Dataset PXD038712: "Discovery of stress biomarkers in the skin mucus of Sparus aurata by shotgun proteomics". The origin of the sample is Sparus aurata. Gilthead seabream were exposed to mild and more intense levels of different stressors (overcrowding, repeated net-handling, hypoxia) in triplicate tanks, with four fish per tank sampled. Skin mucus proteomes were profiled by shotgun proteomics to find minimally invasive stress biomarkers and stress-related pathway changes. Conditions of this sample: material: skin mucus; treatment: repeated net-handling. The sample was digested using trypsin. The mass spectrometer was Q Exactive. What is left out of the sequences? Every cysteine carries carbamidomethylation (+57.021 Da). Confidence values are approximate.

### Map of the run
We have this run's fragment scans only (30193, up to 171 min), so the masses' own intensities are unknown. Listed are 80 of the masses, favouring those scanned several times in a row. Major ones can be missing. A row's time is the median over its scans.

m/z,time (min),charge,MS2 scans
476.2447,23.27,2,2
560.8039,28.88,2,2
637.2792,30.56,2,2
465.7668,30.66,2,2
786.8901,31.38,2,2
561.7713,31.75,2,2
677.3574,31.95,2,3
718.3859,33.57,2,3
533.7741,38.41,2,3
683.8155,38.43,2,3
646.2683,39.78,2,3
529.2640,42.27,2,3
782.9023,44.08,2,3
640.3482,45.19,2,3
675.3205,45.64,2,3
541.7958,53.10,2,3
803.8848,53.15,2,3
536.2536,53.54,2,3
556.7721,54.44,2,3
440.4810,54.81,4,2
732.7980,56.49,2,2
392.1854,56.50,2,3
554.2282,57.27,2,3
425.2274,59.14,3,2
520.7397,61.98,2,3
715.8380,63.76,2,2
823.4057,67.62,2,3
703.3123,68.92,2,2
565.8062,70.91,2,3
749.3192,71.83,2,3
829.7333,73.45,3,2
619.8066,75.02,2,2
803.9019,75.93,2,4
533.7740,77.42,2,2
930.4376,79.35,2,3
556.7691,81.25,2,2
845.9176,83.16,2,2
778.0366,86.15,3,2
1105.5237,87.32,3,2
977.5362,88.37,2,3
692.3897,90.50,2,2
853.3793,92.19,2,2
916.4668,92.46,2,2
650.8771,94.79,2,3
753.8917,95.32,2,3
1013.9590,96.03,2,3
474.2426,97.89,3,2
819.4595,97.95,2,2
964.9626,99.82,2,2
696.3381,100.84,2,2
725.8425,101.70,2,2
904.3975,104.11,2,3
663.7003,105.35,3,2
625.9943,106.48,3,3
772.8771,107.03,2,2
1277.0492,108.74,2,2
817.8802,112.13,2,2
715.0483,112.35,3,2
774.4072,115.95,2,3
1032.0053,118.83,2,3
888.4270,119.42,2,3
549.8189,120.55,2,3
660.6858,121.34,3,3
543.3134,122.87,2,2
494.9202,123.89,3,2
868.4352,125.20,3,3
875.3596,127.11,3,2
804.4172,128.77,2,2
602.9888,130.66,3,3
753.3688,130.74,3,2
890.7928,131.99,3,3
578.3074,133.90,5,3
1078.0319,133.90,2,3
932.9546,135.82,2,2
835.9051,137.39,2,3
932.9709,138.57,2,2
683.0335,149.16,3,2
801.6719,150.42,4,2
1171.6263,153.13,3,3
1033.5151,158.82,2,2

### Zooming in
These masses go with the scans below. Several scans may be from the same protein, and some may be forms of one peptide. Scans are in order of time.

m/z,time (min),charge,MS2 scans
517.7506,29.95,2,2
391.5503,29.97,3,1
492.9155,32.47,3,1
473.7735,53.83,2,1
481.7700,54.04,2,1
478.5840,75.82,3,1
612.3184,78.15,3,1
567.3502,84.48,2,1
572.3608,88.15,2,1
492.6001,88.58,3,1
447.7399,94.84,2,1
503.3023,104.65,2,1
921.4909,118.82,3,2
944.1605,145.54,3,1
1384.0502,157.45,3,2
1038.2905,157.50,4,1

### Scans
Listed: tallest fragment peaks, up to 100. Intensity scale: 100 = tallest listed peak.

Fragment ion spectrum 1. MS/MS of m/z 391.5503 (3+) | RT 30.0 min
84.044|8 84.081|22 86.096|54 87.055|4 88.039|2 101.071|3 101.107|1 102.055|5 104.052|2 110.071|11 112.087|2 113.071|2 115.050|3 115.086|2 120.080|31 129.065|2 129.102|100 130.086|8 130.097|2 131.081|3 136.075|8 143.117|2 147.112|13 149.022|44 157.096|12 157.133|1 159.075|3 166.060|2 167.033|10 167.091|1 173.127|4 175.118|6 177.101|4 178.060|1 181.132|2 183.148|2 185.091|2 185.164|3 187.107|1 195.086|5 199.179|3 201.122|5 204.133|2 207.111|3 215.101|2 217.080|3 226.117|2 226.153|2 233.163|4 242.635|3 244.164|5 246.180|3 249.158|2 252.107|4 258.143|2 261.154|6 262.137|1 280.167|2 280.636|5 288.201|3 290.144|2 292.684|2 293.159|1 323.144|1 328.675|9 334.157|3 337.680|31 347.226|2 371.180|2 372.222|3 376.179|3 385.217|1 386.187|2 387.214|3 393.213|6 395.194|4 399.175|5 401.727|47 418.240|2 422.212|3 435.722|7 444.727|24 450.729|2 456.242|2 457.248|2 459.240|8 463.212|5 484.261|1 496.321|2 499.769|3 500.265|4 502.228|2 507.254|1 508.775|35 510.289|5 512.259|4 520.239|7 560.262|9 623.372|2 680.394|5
Proposed peptides:
  GVVDIRDRDK (98%)
Peaks accounted for:
| m/z | ion |
|---|---|
| 84.081 | immonium K-NH3 |
| 86.096 | immonium L/I |
| 88.039 | immonium D |
| 101.107 | immonium K |
| 112.087 | immonium R-NH3 |
| 129.102 | a2 |
| 130.086 | y1-NH3 |
| 147.112 | y1 |
| 157.096 | b2 |
| 187.107 | VD-CO internal |
| 215.101 | VD internal |
| 262.137 | y2 |
| 385.217 | DIR internal |
| 393.213 | y6-NH3^2+ |
| 401.727 | y6^2+ |
| 418.240 | y3 |
| 450.729 | y7-NH3^2+ |
| 459.240 | y7^2+ |
| 499.769 | y8-H2O^2+ |
| 500.265 | y8-NH3^2+ |
| 508.775 | y8^2+ |

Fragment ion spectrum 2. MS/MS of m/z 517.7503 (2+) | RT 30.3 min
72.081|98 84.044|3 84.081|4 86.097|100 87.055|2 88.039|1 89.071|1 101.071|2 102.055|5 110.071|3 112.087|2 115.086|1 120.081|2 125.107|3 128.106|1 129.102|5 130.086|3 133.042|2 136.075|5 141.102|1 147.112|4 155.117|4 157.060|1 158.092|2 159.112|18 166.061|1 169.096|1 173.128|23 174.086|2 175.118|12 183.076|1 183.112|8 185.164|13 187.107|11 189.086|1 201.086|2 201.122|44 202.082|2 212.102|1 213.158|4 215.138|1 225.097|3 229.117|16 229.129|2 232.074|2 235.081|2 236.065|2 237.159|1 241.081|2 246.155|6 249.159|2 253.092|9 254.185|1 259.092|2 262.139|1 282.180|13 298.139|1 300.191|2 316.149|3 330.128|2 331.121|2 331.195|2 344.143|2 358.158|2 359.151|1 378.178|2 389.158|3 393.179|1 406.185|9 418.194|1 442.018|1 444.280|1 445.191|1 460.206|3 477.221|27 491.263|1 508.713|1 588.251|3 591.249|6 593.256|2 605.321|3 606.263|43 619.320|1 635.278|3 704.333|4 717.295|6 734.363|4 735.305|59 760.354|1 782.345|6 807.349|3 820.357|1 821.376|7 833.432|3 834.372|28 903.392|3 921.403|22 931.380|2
Proposed peptides:
  LSVEEACAR (99%)
Peaks accounted for:
| m/z | ion |
|---|---|
| 72.081 | immonium V |
| 84.044 | immonium E-H2O |
| 86.097 | immonium L/I |
| 102.055 | immonium E |
| 112.087 | immonium R-NH3 |
| 133.042 | immonium C(cam) |
| 158.092 | y1-NH3 |
| 159.112 | SV-CO internal |
| 169.096 | SV-H2O internal |
| 173.128 | a2 |
| 175.118 | y1 |
| 183.076 | EA-H2O internal |
| 183.112 | b2-H2O |
| 187.107 | SV internal |
| 201.086 | EA internal |
| 201.122 | b2 |
| 229.117 | VE internal |
| 229.129 | y2-NH3 |
| 232.074 | AC internal |
| 241.081 | EE-H2O internal |
| 246.155 | y2 |
| 259.092 | EE internal |
| 282.180 | b3-H2O |
| 298.139 | SVE-H2O internal |
| 300.191 | b3 |
| 316.149 | SVE internal |
| 330.128 | EEA internal |
| 358.158 | VEE internal |
| 359.151 | y6-H2O^2+ |
| 389.158 | y3-NH3 |
| 406.185 | y3 |
| 445.191 | SVEE internal |
| 477.221 | y4 |
| 588.251 | y5-H2O |
| 606.263 | y5 |
| 717.295 | y6-H2O |
| 735.305 | y6 |
| 834.372 | y7 |
| 903.392 | y8-H2O |
| 921.403 | y8 |

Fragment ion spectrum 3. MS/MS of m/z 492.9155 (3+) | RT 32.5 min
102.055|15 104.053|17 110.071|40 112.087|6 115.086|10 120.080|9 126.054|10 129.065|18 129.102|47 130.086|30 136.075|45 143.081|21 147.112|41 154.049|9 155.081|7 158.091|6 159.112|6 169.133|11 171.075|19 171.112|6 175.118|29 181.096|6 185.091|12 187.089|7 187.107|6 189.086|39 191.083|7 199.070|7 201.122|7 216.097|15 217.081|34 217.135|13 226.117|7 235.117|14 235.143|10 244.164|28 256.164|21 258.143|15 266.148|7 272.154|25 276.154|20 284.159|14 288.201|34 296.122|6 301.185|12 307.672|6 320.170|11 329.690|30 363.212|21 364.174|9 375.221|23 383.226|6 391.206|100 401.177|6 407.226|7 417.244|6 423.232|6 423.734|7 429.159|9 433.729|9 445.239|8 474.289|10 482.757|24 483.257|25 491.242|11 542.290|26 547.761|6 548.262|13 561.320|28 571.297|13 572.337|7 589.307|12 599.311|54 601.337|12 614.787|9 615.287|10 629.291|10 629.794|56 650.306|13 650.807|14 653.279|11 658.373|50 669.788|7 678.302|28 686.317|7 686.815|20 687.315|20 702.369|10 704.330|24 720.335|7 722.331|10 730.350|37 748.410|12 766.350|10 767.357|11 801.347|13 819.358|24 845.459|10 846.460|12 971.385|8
Proposed peptides:
  RYAPTDDPSVVEK (99%)
Peaks accounted for:
| m/z | ion |
|---|---|
| 102.055 | immonium E |
| 112.087 | immonium R-NH3 |
| 129.102 | y1-H2O |
| 130.086 | y1-NH3 |
| 136.075 | immonium Y |
| 147.112 | y1 |
| 258.143 | y2-H2O |
| 266.148 | PSV-H2O internal |
| 276.154 | y2 |
| 284.159 | PSV internal |
| 320.170 | b2 |
| 329.690 | y6^2+ |
| 363.212 | a3 |
| 375.221 | y3 |
| 383.226 | PSVV internal |
| 391.206 | b3 |
| 401.177 | b7-H2O^2+ |
| 429.159 | PTDD internal |
| 474.289 | y4 |
| 561.320 | y5 |
| 571.297 | b5-H2O |
| 589.307 | b5 |
| 658.373 | y6 |
| 686.317 | b6-H2O |
| 704.330 | b6 |
| 801.347 | b7-H2O |
| 819.358 | b7 |

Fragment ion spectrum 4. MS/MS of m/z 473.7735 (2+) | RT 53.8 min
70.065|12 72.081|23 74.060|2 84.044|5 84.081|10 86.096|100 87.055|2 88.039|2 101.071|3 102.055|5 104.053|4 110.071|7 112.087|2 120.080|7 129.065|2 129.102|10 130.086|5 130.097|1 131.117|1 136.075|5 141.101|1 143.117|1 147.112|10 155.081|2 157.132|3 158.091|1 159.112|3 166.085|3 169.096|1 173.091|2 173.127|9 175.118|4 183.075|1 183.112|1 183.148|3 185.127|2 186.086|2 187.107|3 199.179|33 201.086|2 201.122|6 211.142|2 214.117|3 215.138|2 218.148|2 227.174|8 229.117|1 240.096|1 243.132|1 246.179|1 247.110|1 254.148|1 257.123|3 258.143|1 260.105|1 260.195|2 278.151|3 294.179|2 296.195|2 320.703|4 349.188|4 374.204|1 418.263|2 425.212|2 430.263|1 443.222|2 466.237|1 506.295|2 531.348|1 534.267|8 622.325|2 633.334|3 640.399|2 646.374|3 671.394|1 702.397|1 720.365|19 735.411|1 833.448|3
Proposed peptides:
  LLSVGQAMK (99%)
Peaks accounted for:
| m/z | ion |
|---|---|
| 72.081 | immonium V |
| 84.044 | immonium Q-NH3 |
| 84.081 | immonium K-NH3 |
| 86.096 | immonium L/I |
| 101.071 | immonium Q |
| 104.053 | immonium M |
| 129.102 | y1-H2O |
| 130.086 | y1-NH3 |
| 147.112 | y1 |
| 158.091 | GQ-CO internal |
| 159.112 | SV-CO internal |
| 169.096 | SV-H2O internal |
| 173.127 | LS-CO internal |
| 183.112 | LS-H2O internal |
| 186.086 | GQ internal |
| 187.107 | SV internal |
| 199.179 | a2 |
| 201.122 | LS internal |
| 227.174 | b2 |
| 257.123 | GQA internal |
| 278.151 | y2 |
| 296.195 | b3-H2O |
| 349.188 | y3 |
| 534.267 | y5 |
| 633.334 | y6 |
| 720.365 | y7 |
| 833.448 | y8 |

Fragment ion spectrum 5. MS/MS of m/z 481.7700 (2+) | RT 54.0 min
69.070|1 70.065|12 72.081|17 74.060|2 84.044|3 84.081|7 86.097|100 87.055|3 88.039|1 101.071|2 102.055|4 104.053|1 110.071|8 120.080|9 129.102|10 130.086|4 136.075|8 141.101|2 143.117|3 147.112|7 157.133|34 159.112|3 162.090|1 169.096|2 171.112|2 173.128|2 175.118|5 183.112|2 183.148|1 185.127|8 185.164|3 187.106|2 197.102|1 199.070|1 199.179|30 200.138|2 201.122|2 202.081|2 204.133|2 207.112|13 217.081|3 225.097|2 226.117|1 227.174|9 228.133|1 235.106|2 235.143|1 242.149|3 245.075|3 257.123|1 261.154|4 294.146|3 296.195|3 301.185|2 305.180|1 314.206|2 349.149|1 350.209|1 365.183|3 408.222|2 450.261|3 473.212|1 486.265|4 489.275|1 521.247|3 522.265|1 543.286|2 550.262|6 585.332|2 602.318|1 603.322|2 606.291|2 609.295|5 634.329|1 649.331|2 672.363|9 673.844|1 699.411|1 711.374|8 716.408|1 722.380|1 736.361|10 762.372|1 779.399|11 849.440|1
Compared with scan 4, the neutral mass is about 15.99 Da heavier. Recurring here: that scan's b2 and y1. Moved by the same mass: scan 4's y2 to 294.146, y3 to 365.183, y5 to 550.262, y6 to 649.331, y7 to 736.361.
Proposed peptides:
  LLSVGQAM[+15.9949]K (99%)
Peaks accounted for:
| m/z | ion |
|---|---|
| 72.081 | immonium V |
| 84.044 | immonium Q-NH3 |
| 84.081 | immonium K-NH3 |
| 86.097 | immonium L/I |
| 101.071 | immonium Q |
| 104.053 | immonium M |
| 129.102 | y1-H2O |
| 130.086 | y1-NH3 |
| 147.112 | y1 |
| 159.112 | SV-CO internal |
| 169.096 | SV-H2O internal |
| 173.128 | LS-CO internal |
| 183.112 | LS-H2O internal |
| 187.106 | SV internal |
| 199.179 | a2 |
| 201.122 | LS internal |
| 227.174 | b2 |
| 257.123 | GQA internal |
| 294.146 | y2 |
| 296.195 | b3-H2O |
| 301.185 | y3-CH4SO |
| 314.206 | b3 |
| 365.183 | y3 |
| 486.265 | y5-CH4SO |
| 550.262 | y5 |
| 585.332 | y6-CH4SO |
| 649.331 | y6 |
| 672.363 | y7-CH4SO |
| 736.361 | y7 |
| 849.440 | y8 |

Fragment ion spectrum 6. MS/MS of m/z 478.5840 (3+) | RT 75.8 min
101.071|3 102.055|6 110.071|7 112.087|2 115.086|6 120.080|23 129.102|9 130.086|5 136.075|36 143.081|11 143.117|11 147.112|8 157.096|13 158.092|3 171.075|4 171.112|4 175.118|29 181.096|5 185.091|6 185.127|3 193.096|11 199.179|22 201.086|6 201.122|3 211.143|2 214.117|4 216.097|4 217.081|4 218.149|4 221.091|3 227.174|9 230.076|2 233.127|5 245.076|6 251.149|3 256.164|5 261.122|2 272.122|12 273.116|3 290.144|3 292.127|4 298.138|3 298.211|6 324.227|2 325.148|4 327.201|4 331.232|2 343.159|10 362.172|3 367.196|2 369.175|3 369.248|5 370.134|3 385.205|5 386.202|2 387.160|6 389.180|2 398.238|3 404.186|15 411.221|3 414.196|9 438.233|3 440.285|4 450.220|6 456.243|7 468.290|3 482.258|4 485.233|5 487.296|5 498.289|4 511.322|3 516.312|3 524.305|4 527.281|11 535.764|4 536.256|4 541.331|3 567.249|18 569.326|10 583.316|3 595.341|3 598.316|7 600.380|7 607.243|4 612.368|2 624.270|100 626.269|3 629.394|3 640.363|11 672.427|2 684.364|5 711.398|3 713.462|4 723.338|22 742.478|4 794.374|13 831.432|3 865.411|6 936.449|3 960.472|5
Proposed peptides:
  LLAAEAAAVGYNDR (99%)
Peaks accounted for:
| m/z | ion |
|---|---|
| 102.055 | immonium E |
| 112.087 | immonium R-NH3 |
| 115.086 | AA-CO internal |
| 129.102 | VG-CO internal |
| 136.075 | immonium Y |
| 143.081 | AA internal |
| 143.117 | AV-CO internal |
| 157.096 | VG internal |
| 158.092 | y1-NH3 |
| 171.112 | AV internal |
| 175.118 | y1 |
| 185.127 | LA internal |
| 193.096 | GY-CO internal |
| 199.179 | a2 |
| 201.086 | AE internal |
| 214.117 | AAA internal |
| 221.091 | GY internal |
| 227.174 | b2 |
| 230.076 | ND internal |
| 256.164 | LAA internal |
| 272.122 | AAE internal |
| 273.116 | y2-NH3 |
| 290.144 | y2 |
| 298.211 | b3 |
| 343.159 | AAEA internal |
| 362.172 | y6^2+ |
| 369.248 | b4 |
| 385.205 | LAAE internal |
| 387.160 | y3-NH3 |
| 389.180 | y7-NH3^2+ |
| 404.186 | y3 |
| 498.289 | b5 |
| 541.331 | a6 |
| 567.249 | y4 |
| 569.326 | b6 |
| 607.243 | y5-NH3 |
| 612.368 | a7 |
| 624.270 | y5 |
| 640.363 | b7 |
| 711.398 | b8 |
| 723.338 | y6 |
| 794.374 | y7 |
| 865.411 | y8 |
| 936.449 | y9 |
Probably co-isolated: SPYQEFTDHLAK, 3+, precursor 479.23. Ions: y1 147.112, b2 185.091, y2 218.149, y3 331.232, y4 468.290, y5 583.316, y6 684.364, y7 831.432, y8 960.472

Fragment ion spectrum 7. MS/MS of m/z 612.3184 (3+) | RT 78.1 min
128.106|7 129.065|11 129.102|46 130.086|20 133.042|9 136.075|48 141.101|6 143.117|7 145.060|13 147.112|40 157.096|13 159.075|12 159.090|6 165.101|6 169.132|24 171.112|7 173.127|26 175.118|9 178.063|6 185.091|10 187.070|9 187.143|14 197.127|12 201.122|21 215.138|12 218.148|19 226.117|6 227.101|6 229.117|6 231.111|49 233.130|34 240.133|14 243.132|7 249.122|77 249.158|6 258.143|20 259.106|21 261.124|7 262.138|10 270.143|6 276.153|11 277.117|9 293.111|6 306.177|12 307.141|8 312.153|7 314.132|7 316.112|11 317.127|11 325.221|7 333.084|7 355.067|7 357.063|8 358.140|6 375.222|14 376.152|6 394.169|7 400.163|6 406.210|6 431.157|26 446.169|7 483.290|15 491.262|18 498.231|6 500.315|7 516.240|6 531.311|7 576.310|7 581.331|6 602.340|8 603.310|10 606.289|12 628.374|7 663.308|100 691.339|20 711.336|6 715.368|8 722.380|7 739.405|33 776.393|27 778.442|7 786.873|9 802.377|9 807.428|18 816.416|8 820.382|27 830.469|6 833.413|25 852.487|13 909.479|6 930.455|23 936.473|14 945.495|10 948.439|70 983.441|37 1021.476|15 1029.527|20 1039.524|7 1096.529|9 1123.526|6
Proposed peptides:
  KPVSAQQLYECGVLDK (99%)
Peaks accounted for:
| m/z | ion |
|---|---|
| 129.102 | y1-H2O |
| 130.086 | y1-NH3 |
| 133.042 | immonium C(cam) |
| 136.075 | immonium Y |
| 147.112 | y1 |
| 240.133 | VSA-H2O internal |
| 258.143 | VSA internal |
| 262.138 | y2 |
| 306.177 | b6^2+ |
| 317.127 | CGV internal |
| 325.221 | b3 |
| 375.222 | y3 |
| 446.169 | ECGV internal |
| 483.290 | b5 |
| 531.311 | y5 |
| 691.339 | y6 |
| 722.380 | b7-NH3 |
| 739.405 | b7 |
| 802.377 | y7-H2O |
| 820.382 | y7 |
| 852.487 | b8 |
| 983.441 | y8 |
| 1096.529 | y9 |

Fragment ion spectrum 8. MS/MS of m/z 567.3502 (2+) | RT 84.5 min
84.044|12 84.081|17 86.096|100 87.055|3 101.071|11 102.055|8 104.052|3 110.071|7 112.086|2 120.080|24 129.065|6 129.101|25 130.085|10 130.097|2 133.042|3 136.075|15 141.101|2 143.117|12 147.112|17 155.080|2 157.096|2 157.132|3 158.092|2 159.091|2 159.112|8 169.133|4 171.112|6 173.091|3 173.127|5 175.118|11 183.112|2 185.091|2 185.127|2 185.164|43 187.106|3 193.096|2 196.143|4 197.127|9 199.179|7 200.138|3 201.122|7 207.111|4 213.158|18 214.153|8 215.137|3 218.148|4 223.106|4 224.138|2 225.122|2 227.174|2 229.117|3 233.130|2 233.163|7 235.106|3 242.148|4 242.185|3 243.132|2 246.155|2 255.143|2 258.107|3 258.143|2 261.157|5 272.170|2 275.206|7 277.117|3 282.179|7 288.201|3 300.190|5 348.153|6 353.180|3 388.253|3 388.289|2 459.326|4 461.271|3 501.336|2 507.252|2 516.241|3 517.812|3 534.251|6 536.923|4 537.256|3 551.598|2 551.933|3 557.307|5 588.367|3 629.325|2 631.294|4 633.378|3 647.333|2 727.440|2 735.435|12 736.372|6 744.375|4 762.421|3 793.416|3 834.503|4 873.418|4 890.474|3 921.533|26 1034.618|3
Proposed peptides:
  VLSVFEAIKK (99%)
Peaks accounted for:
| m/z | ion |
|---|---|
| 84.044 | immonium E-H2O |
| 84.081 | immonium K-NH3 |
| 86.096 | immonium L/I |
| 102.055 | immonium E |
| 120.080 | immonium F |
| 129.101 | y1-H2O |
| 130.085 | y1-NH3 |
| 147.112 | y1 |
| 157.132 | AI-CO internal |
| 159.112 | SV-CO internal |
| 173.127 | LS-CO internal |
| 183.112 | LS-H2O internal |
| 185.127 | AI internal |
| 185.164 | a2 |
| 187.106 | SV internal |
| 201.122 | LS internal |
| 213.158 | b2 |
| 242.185 | IK internal |
| 275.206 | y2 |
| 277.117 | FE internal |
| 282.179 | b3-H2O |
| 300.190 | b3 |
| 348.153 | FEA internal |
| 388.289 | y3 |
| 459.326 | y4 |
| 461.271 | y8^2+ |
| 517.812 | y9^2+ |
| 588.367 | y5 |
| 735.435 | y6 |
| 834.503 | y7 |
| 921.533 | y8 |
| 1034.618 | y9 |

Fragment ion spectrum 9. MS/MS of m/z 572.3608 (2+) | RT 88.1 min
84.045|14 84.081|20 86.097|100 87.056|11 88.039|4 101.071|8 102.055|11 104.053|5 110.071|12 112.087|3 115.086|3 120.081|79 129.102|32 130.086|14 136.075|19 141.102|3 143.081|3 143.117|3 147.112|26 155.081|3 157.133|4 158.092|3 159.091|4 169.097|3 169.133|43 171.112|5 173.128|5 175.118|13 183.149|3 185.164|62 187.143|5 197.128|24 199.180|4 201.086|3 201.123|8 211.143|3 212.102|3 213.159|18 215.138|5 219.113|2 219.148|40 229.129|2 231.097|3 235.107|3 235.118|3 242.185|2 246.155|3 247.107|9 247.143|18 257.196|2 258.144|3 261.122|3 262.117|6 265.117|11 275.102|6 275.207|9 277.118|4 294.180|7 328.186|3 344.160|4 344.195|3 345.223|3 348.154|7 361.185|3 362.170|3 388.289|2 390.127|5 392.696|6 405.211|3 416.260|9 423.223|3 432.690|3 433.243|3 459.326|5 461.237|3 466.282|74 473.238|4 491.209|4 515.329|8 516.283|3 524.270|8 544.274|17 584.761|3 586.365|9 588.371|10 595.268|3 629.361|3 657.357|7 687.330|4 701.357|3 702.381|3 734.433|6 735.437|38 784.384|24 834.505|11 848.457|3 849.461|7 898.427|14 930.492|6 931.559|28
Proposed peptides:
  VLPVFEAIKK (99%)
Peaks accounted for:
| m/z | ion |
|---|---|
| 84.045 | immonium E-H2O |
| 84.081 | immonium K-NH3 |
| 86.097 | immonium L/I |
| 102.055 | immonium E |
| 120.081 | immonium F |
| 129.102 | y1-H2O |
| 130.086 | y1-NH3 |
| 147.112 | y1 |
| 169.133 | PV-CO internal |
| 183.149 | LP-CO internal |
| 185.164 | a2 |
| 197.128 | PV internal |
| 201.086 | EA internal |
| 211.143 | LP internal |
| 213.159 | b2 |
| 242.185 | IK internal |
| 257.196 | y2-H2O |
| 275.207 | y2 |
| 277.118 | FE internal |
| 344.195 | PVF internal |
| 348.154 | FEA internal |
| 388.289 | y3 |
| 459.326 | y4 |
| 461.237 | FEAI internal |
| 466.282 | y8^2+ |
| 473.238 | PVFE internal |
| 544.274 | PVFEA internal |
| 588.371 | y5 |
| 657.357 | PVFEAI internal |
| 735.437 | y6 |
| 834.505 | y7 |
| 931.559 | y8 |
Probably co-isolated: VFNPYTEFK, 2+, precursor 572.79. Ions: b2 247.143, y2 294.180, b3 361.185, y3 423.223, y4 524.270, y5 687.330, y6 784.384, y7 898.427

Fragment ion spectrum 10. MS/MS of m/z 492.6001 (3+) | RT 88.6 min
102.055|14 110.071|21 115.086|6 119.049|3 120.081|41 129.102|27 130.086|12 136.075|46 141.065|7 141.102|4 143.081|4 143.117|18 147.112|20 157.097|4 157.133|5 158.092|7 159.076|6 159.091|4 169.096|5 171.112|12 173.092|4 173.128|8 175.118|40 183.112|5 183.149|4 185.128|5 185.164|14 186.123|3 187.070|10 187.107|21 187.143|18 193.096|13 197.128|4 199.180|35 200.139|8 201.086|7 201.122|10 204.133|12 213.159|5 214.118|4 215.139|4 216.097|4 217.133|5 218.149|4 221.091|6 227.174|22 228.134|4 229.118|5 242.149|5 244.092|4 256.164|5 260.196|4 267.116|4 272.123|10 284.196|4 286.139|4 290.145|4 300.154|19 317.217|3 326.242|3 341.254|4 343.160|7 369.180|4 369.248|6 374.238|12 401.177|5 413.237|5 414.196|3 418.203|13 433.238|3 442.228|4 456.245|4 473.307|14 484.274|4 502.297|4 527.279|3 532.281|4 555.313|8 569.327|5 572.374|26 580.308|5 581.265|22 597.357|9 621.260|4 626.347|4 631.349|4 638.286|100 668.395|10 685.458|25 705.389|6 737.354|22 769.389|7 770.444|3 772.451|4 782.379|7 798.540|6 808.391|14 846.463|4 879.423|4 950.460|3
Proposed peptides:
  LLVAEAAAVGYQDR (99%)
Peaks accounted for:
| m/z | ion |
|---|---|
| 102.055 | immonium E |
| 136.075 | immonium Y |
| 158.092 | y1-NH3 |
| 175.118 | y1 |
| 199.180 | a2 |
| 214.118 | AAA internal |
| 227.174 | b2 |
| 228.134 | AVG internal |
| 242.149 | AAV internal |
| 272.123 | AEA internal |
| 284.196 | LVA internal |
| 290.145 | y2 |
| 300.154 | VAE internal |
| 326.242 | b3 |
| 343.160 | AEAA internal |
| 369.180 | y6^2+ |
| 401.177 | y3-NH3 |
| 413.237 | LVAE internal |
| 418.203 | y3 |
| 581.265 | y4 |
| 597.357 | b6 |
| 621.260 | y5-NH3 |
| 638.286 | y5 |
| 668.395 | b7 |
| 737.354 | y6 |
| 808.391 | y7 |
| 879.423 | y8 |
| 950.460 | y9 |

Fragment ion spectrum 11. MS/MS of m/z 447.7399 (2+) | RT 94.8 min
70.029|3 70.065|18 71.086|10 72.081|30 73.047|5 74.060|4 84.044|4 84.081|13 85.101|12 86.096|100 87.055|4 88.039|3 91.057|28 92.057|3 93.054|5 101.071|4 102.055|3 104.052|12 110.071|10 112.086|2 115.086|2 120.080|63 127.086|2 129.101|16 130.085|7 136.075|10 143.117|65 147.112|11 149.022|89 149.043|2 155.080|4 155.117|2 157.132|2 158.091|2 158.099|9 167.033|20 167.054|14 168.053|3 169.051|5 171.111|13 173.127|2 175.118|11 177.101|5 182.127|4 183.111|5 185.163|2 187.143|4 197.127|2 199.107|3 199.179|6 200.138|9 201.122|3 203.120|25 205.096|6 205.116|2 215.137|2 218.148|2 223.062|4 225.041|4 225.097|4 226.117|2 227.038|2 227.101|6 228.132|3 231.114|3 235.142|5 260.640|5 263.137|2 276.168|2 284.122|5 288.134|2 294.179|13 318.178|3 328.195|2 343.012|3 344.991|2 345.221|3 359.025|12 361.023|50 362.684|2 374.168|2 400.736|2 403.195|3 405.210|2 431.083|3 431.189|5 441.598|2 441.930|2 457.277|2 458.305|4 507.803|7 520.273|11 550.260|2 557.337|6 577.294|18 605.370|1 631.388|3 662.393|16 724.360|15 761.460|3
Proposed peptides:
  GLFGPEFK (99%)
Peaks accounted for:
| m/z | ion |
|---|---|
| 70.065 | immonium P |
| 84.044 | immonium E-H2O |
| 84.081 | immonium K-NH3 |
| 86.096 | immonium L/I |
| 102.055 | immonium E |
| 120.080 | immonium F |
| 129.101 | y1-H2O |
| 130.085 | y1-NH3 |
| 143.117 | a2 |
| 147.112 | y1 |
| 171.111 | b2 |
| 260.640 | y4^2+ |
| 276.168 | y2-H2O |
| 284.122 | GPE internal |
| 294.179 | y2 |
| 318.178 | b3 |
| 362.684 | y6^2+ |
| 374.168 | PEF internal |
| 405.210 | y3-H2O |
| 431.189 | FGPE internal |
| 520.273 | y4 |
| 577.294 | y5 |
| 724.360 | y6 |

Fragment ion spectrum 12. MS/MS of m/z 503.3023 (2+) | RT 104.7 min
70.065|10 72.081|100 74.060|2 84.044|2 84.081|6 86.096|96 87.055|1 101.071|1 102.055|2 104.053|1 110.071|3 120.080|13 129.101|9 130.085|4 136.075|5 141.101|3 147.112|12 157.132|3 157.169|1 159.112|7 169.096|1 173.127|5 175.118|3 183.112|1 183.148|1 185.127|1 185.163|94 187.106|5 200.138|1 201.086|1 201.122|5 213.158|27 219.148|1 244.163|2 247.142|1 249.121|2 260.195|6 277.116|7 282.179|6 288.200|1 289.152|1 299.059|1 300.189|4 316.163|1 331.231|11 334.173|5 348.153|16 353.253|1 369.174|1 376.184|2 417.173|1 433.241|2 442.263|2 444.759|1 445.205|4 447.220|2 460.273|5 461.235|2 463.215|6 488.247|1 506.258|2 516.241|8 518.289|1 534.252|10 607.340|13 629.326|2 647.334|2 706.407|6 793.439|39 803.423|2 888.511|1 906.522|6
Against scan 8, the neutral mass is about 128.10 Da lighter. Shared peaks include that scan's b2, b3 and y1. Moved by the same mass: that scan's y3 to 260.195 (y2 here), y4 to 331.231 (y3 here), y5 to 460.273 (y4 here), y6 to 607.340 (y5 here), y7 to 706.407 (y6 here).
Proposed peptides:
  VLSVFEAIK (99%)
Peaks accounted for:
| m/z | ion |
|---|---|
| 72.081 | immonium V |
| 84.044 | immonium E-H2O |
| 84.081 | immonium K-NH3 |
| 86.096 | immonium L/I |
| 102.055 | immonium E |
| 120.080 | immonium F |
| 129.101 | y1-H2O |
| 130.085 | y1-NH3 |
| 147.112 | y1 |
| 157.132 | AI-CO internal |
| 159.112 | SV-CO internal |
| 169.096 | SV-H2O internal |
| 173.127 | LS-CO internal |
| 183.112 | LS-H2O internal |
| 185.127 | AI internal |
| 185.163 | a2 |
| 187.106 | SV internal |
| 201.086 | EA internal |
| 201.122 | LS internal |
| 213.158 | b2 |
| 219.148 | VF-CO internal |
| 247.142 | VF internal |
| 249.121 | FE-CO internal |
| 260.195 | y2 |
| 277.116 | FE internal |
| 282.179 | b3-H2O |
| 300.189 | b3 |
| 316.163 | SVF-H2O internal |
| 331.231 | y3 |
| 334.173 | SVF internal |
| 348.153 | FEA internal |
| 376.184 | VFE internal |
| 442.263 | y4-H2O |
| 444.759 | y8-H2O^2+ |
| 447.220 | VFEA internal |
| 460.273 | y4 |
| 461.235 | FEAI internal |
| 463.215 | SVFE internal |
| 607.340 | y5 |
| 706.407 | y6 |
| 793.439 | y7 |
| 888.511 | y8-H2O |
| 906.522 | y8 |

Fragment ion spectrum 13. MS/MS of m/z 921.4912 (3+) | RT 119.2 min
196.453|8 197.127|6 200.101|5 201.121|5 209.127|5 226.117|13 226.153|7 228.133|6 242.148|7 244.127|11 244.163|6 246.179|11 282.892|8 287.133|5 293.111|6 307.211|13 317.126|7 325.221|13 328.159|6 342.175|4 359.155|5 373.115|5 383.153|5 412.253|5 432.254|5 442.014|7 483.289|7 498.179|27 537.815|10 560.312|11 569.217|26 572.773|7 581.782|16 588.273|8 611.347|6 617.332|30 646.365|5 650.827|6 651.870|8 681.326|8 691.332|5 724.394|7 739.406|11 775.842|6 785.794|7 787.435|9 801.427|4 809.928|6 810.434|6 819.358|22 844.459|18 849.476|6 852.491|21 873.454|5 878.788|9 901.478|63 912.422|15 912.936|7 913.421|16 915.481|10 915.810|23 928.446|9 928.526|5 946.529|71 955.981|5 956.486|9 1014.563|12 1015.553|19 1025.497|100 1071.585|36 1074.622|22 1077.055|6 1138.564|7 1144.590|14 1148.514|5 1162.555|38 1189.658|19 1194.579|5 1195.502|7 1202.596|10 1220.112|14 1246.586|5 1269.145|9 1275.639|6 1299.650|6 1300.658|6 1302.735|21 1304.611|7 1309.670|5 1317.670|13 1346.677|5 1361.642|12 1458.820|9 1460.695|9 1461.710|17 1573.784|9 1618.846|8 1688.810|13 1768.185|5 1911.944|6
Against scan 7, this peptide measures about 927.52 Da heavier. The peaks in common include scan 7's b3, b5, b7 and b8. Shifted by that mass: scan 7's y1 to 1074.622 (y9 here), y2 to 1189.658 (y10 here), y3 to 1302.735 (y11 here), y5 to 1458.820 (y13 here), y6 to 1618.846 (y14 here).
Proposed peptides:
  KPVSAQQLYECGVLDKPTFNQLVK (99%)
Peaks accounted for:
| m/z | ion |
|---|---|
| 209.127 | b2-NH3 |
| 226.153 | b2 |
| 242.148 | b5^2+ |
| 244.163 | y4^2+ |
| 246.179 | y2 |
| 287.133 | SAQ internal |
| 307.211 | b3-H2O |
| 317.126 | CGV internal |
| 325.221 | b3 |
| 328.159 | AQQ internal |
| 412.253 | b4 |
| 483.289 | b5 |
| 537.815 | y9^2+ |
| 588.273 | PTFNQ internal |
| 611.347 | b6 |
| 651.870 | y11^2+ |
| 681.326 | b12^2+ |
| 739.406 | b7 |
| 809.928 | y14^2+ |
| 810.434 | y14^2+ isotope |
| 849.476 | y7 |
| 852.491 | b8 |
| 878.788 | y23^3+ |
| 915.481 | parent-H2O^3+ |
| 915.810 | parent-NH3^3+ |
| 928.526 | y8-H2O |
| 946.529 | y8 |
| 955.981 | y16^2+ |
| 956.486 | y16^2+ isotope |
| 1015.553 | b9 |
| 1074.622 | y9 |
| 1138.564 | b20^2+ |
| 1144.590 | b10 |
| 1189.658 | y10 |
| 1202.596 | b21^2+ |
| 1269.145 | y22^2+ |
| 1302.735 | y11 |
| 1304.611 | b11 |
| 1317.670 | y23^2+ |
| 1361.642 | b12 |
| 1458.820 | y13 |
| 1573.784 | b14 |
| 1618.846 | y14 |
| 1688.810 | b15 |

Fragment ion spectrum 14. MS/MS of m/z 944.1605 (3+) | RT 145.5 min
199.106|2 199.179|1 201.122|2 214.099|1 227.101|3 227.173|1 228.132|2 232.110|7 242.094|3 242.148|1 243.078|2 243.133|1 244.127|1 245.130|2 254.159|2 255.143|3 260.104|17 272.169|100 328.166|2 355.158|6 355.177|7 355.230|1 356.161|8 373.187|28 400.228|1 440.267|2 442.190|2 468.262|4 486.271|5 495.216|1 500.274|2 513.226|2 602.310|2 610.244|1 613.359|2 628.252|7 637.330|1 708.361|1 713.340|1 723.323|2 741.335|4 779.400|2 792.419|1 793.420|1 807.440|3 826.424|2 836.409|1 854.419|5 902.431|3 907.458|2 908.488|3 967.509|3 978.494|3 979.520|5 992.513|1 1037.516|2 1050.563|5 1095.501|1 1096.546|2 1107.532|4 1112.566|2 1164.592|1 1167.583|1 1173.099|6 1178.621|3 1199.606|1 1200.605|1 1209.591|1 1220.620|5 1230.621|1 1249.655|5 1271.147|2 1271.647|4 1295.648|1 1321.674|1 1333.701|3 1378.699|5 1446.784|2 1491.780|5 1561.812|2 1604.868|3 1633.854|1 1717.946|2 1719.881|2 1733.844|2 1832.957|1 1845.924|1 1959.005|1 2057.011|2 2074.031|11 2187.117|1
Proposed peptides:
  QMLLPEQSADLLLEAQAATGHIIDPR (99%)
Peaks accounted for:
| m/z | ion |
|---|---|
| 199.106 | PE-CO internal |
| 199.179 | LL-CO internal |
| 227.101 | PE internal |
| 227.173 | LL internal |
| 232.110 | a2 |
| 242.094 | b2-H2O |
| 243.078 | b2-NH3 |
| 243.133 | LE internal |
| 244.127 | AAT internal |
| 245.130 | ML internal |
| 254.159 | y2-H2O |
| 255.143 | y2-NH3 |
| 260.104 | b2 |
| 272.169 | y2 |
| 355.158 | PEQ internal |
| 355.177 | b3-H2O |
| 356.161 | b3-NH3 |
| 373.187 | b3 |
| 442.190 | PEQS internal |
| 468.262 | b4-H2O |
| 486.271 | b4 |
| 500.274 | y4 |
| 513.226 | PEQSA internal |
| 613.359 | y5 |
| 628.252 | PEQSAD internal |
| 807.440 | y7 |
| 908.488 | y8 |
| 979.520 | y9 |
| 1050.563 | y10 |
| 1095.501 | b10-H2O |
| 1164.592 | y22-NH3^2+ |
| 1173.099 | y22^2+ |
| 1178.621 | y11 |
| 1249.655 | y12 |
| 1271.147 | b24-H2O^2+ |
| 1271.647 | b24-NH3^2+ |
| 1321.674 | b12-H2O |
| 1378.699 | y13 |
| 1491.780 | y14 |
| 1604.868 | y15 |
| 1717.946 | y16 |
| 1832.957 | y17 |

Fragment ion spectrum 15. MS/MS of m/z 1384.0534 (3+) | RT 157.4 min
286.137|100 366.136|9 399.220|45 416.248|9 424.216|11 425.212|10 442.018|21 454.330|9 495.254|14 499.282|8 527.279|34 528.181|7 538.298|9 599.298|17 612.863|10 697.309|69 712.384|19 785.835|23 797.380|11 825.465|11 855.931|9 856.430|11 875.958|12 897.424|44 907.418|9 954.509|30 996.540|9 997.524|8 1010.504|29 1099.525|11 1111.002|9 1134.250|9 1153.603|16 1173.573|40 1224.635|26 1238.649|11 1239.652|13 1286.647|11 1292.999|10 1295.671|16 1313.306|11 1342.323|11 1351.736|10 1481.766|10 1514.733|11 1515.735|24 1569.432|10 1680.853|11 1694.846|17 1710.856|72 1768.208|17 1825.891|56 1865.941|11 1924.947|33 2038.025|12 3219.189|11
Proposed peptides:
  DGLLQPGTTLELLEAQAASGFIVDPVNNLYLTVSDAYNK (90%)
Peaks accounted for:
| m/z | ion |
|---|---|
| 286.137 | b3 |
| 399.220 | b4 |
| 424.216 | y3 |
| 425.212 | PVNN internal |
| 495.254 | y4 |
| 499.282 | a5 |
| 527.279 | b5 |
| 599.298 | PGTTLE internal |
| 697.309 | y6 |
| 855.931 | y15^2+ |
| 856.430 | y15^2+ isotope |
| 897.424 | y8 |
| 1010.504 | y9 |
| 1173.573 | y10 |
| 1238.649 | b12 |
| 1239.652 | b12 isotope |
| 1286.647 | y11 |
| 1351.736 | b13 |
| 1514.733 | y13 |
| 1710.856 | y15 |
| 1825.891 | y16 |
| 1924.947 | y17 |
| 2038.025 | y18 |

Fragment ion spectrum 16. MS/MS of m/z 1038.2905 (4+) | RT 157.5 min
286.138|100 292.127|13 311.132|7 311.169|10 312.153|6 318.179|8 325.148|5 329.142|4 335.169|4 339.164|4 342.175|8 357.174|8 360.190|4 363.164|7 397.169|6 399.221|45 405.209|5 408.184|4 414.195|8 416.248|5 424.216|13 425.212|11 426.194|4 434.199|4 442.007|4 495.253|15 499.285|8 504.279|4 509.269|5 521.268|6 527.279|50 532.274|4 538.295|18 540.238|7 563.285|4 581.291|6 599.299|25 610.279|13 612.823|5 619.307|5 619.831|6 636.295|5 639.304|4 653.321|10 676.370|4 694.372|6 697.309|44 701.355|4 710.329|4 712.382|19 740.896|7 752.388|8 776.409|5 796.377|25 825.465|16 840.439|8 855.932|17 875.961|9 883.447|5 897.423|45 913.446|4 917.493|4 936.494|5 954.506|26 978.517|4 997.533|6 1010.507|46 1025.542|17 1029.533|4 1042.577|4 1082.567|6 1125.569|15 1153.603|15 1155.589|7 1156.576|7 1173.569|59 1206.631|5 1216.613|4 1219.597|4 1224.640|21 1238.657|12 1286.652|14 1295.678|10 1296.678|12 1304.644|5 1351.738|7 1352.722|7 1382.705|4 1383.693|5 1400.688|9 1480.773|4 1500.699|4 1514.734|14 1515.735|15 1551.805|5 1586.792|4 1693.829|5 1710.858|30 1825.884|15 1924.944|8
The same neutral mass as scan 15, in a different charge state and at about the same time. Recurring here: scan 15's y9, y10, y11, y13, y15, y15^2+, y16 and y17.
Proposed peptides:
  DGLLQPGTTLELLEAQAASGFIVDPVNNLYLTVSDAYNK (99%)
Peaks accounted for:
| m/z | ion |
|---|---|
| 286.138 | b3 |
| 292.127 | SGF internal |
| 311.132 | EAQ-H2O internal |
| 311.169 | PVN internal |
| 312.153 | VDP internal |
| 318.179 | GFI internal |
| 329.142 | EAQ internal |
| 342.175 | NNL internal |
| 357.174 | PGTT internal |
| 363.164 | ASGF internal |
| 399.221 | b4 |
| 405.209 | SGFI internal |
| 424.216 | y3 |
| 425.212 | PVNN internal |
| 426.194 | DPVN internal |
| 495.253 | y4 |
| 499.285 | a5 |
| 504.279 | NLYL internal |
| 509.269 | b5-H2O |
| 527.279 | b5 |
| 538.295 | PVNNL internal |
| 599.299 | PGTTLE internal |
| 610.279 | y5 |
| 697.309 | y6 |
| 701.355 | PVNNLY internal |
| 796.377 | y7 |
| 855.932 | y15^2+ |
| 883.447 | b9 |
| 897.423 | y8 |
| 913.446 | y16^2+ |
| 978.517 | b10-H2O |
| 1010.507 | y9 |
| 1125.569 | b11 |
| 1156.576 | y21-NH3^2+ |
| 1173.569 | y10 |
| 1238.657 | b12 |
| 1286.652 | y11 |
| 1351.738 | b13 |
| 1400.688 | y12 |
| 1480.773 | b14 |
| 1514.734 | y13 |
| 1515.735 | y13 isotope |
| 1551.805 | b15 |
| 1693.829 | y15-NH3 |
| 1710.858 | y15 |
| 1825.884 | y16 |
| 1924.944 | y17 |

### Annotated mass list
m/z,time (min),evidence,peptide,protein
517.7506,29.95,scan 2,LSVEEACAR,Desmoplakin b (A0A671W225)
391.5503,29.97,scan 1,GVVDIRDRDK,Desmoplakin b (A0A671W225)
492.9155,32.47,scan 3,RYAPTDDPSVVEK,Glutathione peroxidase (K9US36)
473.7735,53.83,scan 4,LLSVGQAMK,Desmoplakin b (A0A671W225)
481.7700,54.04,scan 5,LLSVGQAM[+15.9949]K,Desmoplakin b (A0A671W225)
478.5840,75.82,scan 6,LLAAEAAAVGYNDR,Desmoplakin b (A0A671W225)
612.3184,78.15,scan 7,KPVSAQQLYECGVLDK,Desmoplakin b (A0A671W225)
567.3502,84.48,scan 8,VLSVFEAIKK,Desmoplakin b (A0A671W225)
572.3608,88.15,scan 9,VLPVFEAIKK,Desmoplakin b (A0A671W225)
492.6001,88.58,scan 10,LLVAEAAAVGYQDR,Desmoplakin b (A0A671W225)
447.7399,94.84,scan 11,GLFGPEFK,Desmoplakin b (A0A671W225)
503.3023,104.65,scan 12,VLSVFEAIK,Desmoplakin b (A0A671W225)
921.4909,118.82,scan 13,KPVSAQQLYECGVLDKPTFNQLVK,Desmoplakin b (A0A671W225)
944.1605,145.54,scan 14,QMLLPEQSADLLLEAQAATGHIIDPR,Desmoplakin b (A0A671W225)
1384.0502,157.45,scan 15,DGLLQPGTTLELLEAQAASGFIVDPVNNLYLTVSDAYNK,Desmoplakin b (A0A671W225)
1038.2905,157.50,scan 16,DGLLQPGTTLELLEAQAASGFIVDPVNNLYLTVSDAYNK,Desmoplakin b (A0A671W225)

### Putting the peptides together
- Scans 1, 2, 4, 5, 6, 7, 8, 9, 10, 11, 12, 13, 14, 15 and 16: 13 peptides of Desmoplakin b (LOC115591463, A0A671W225). These scans cover residues 2435-2458, 2538-2561, 2566-2575, 3034-3047, 3052-3061, 3471-3496, 3501-3509, 3781-3789 and 3954-4000 of its 4676 residues.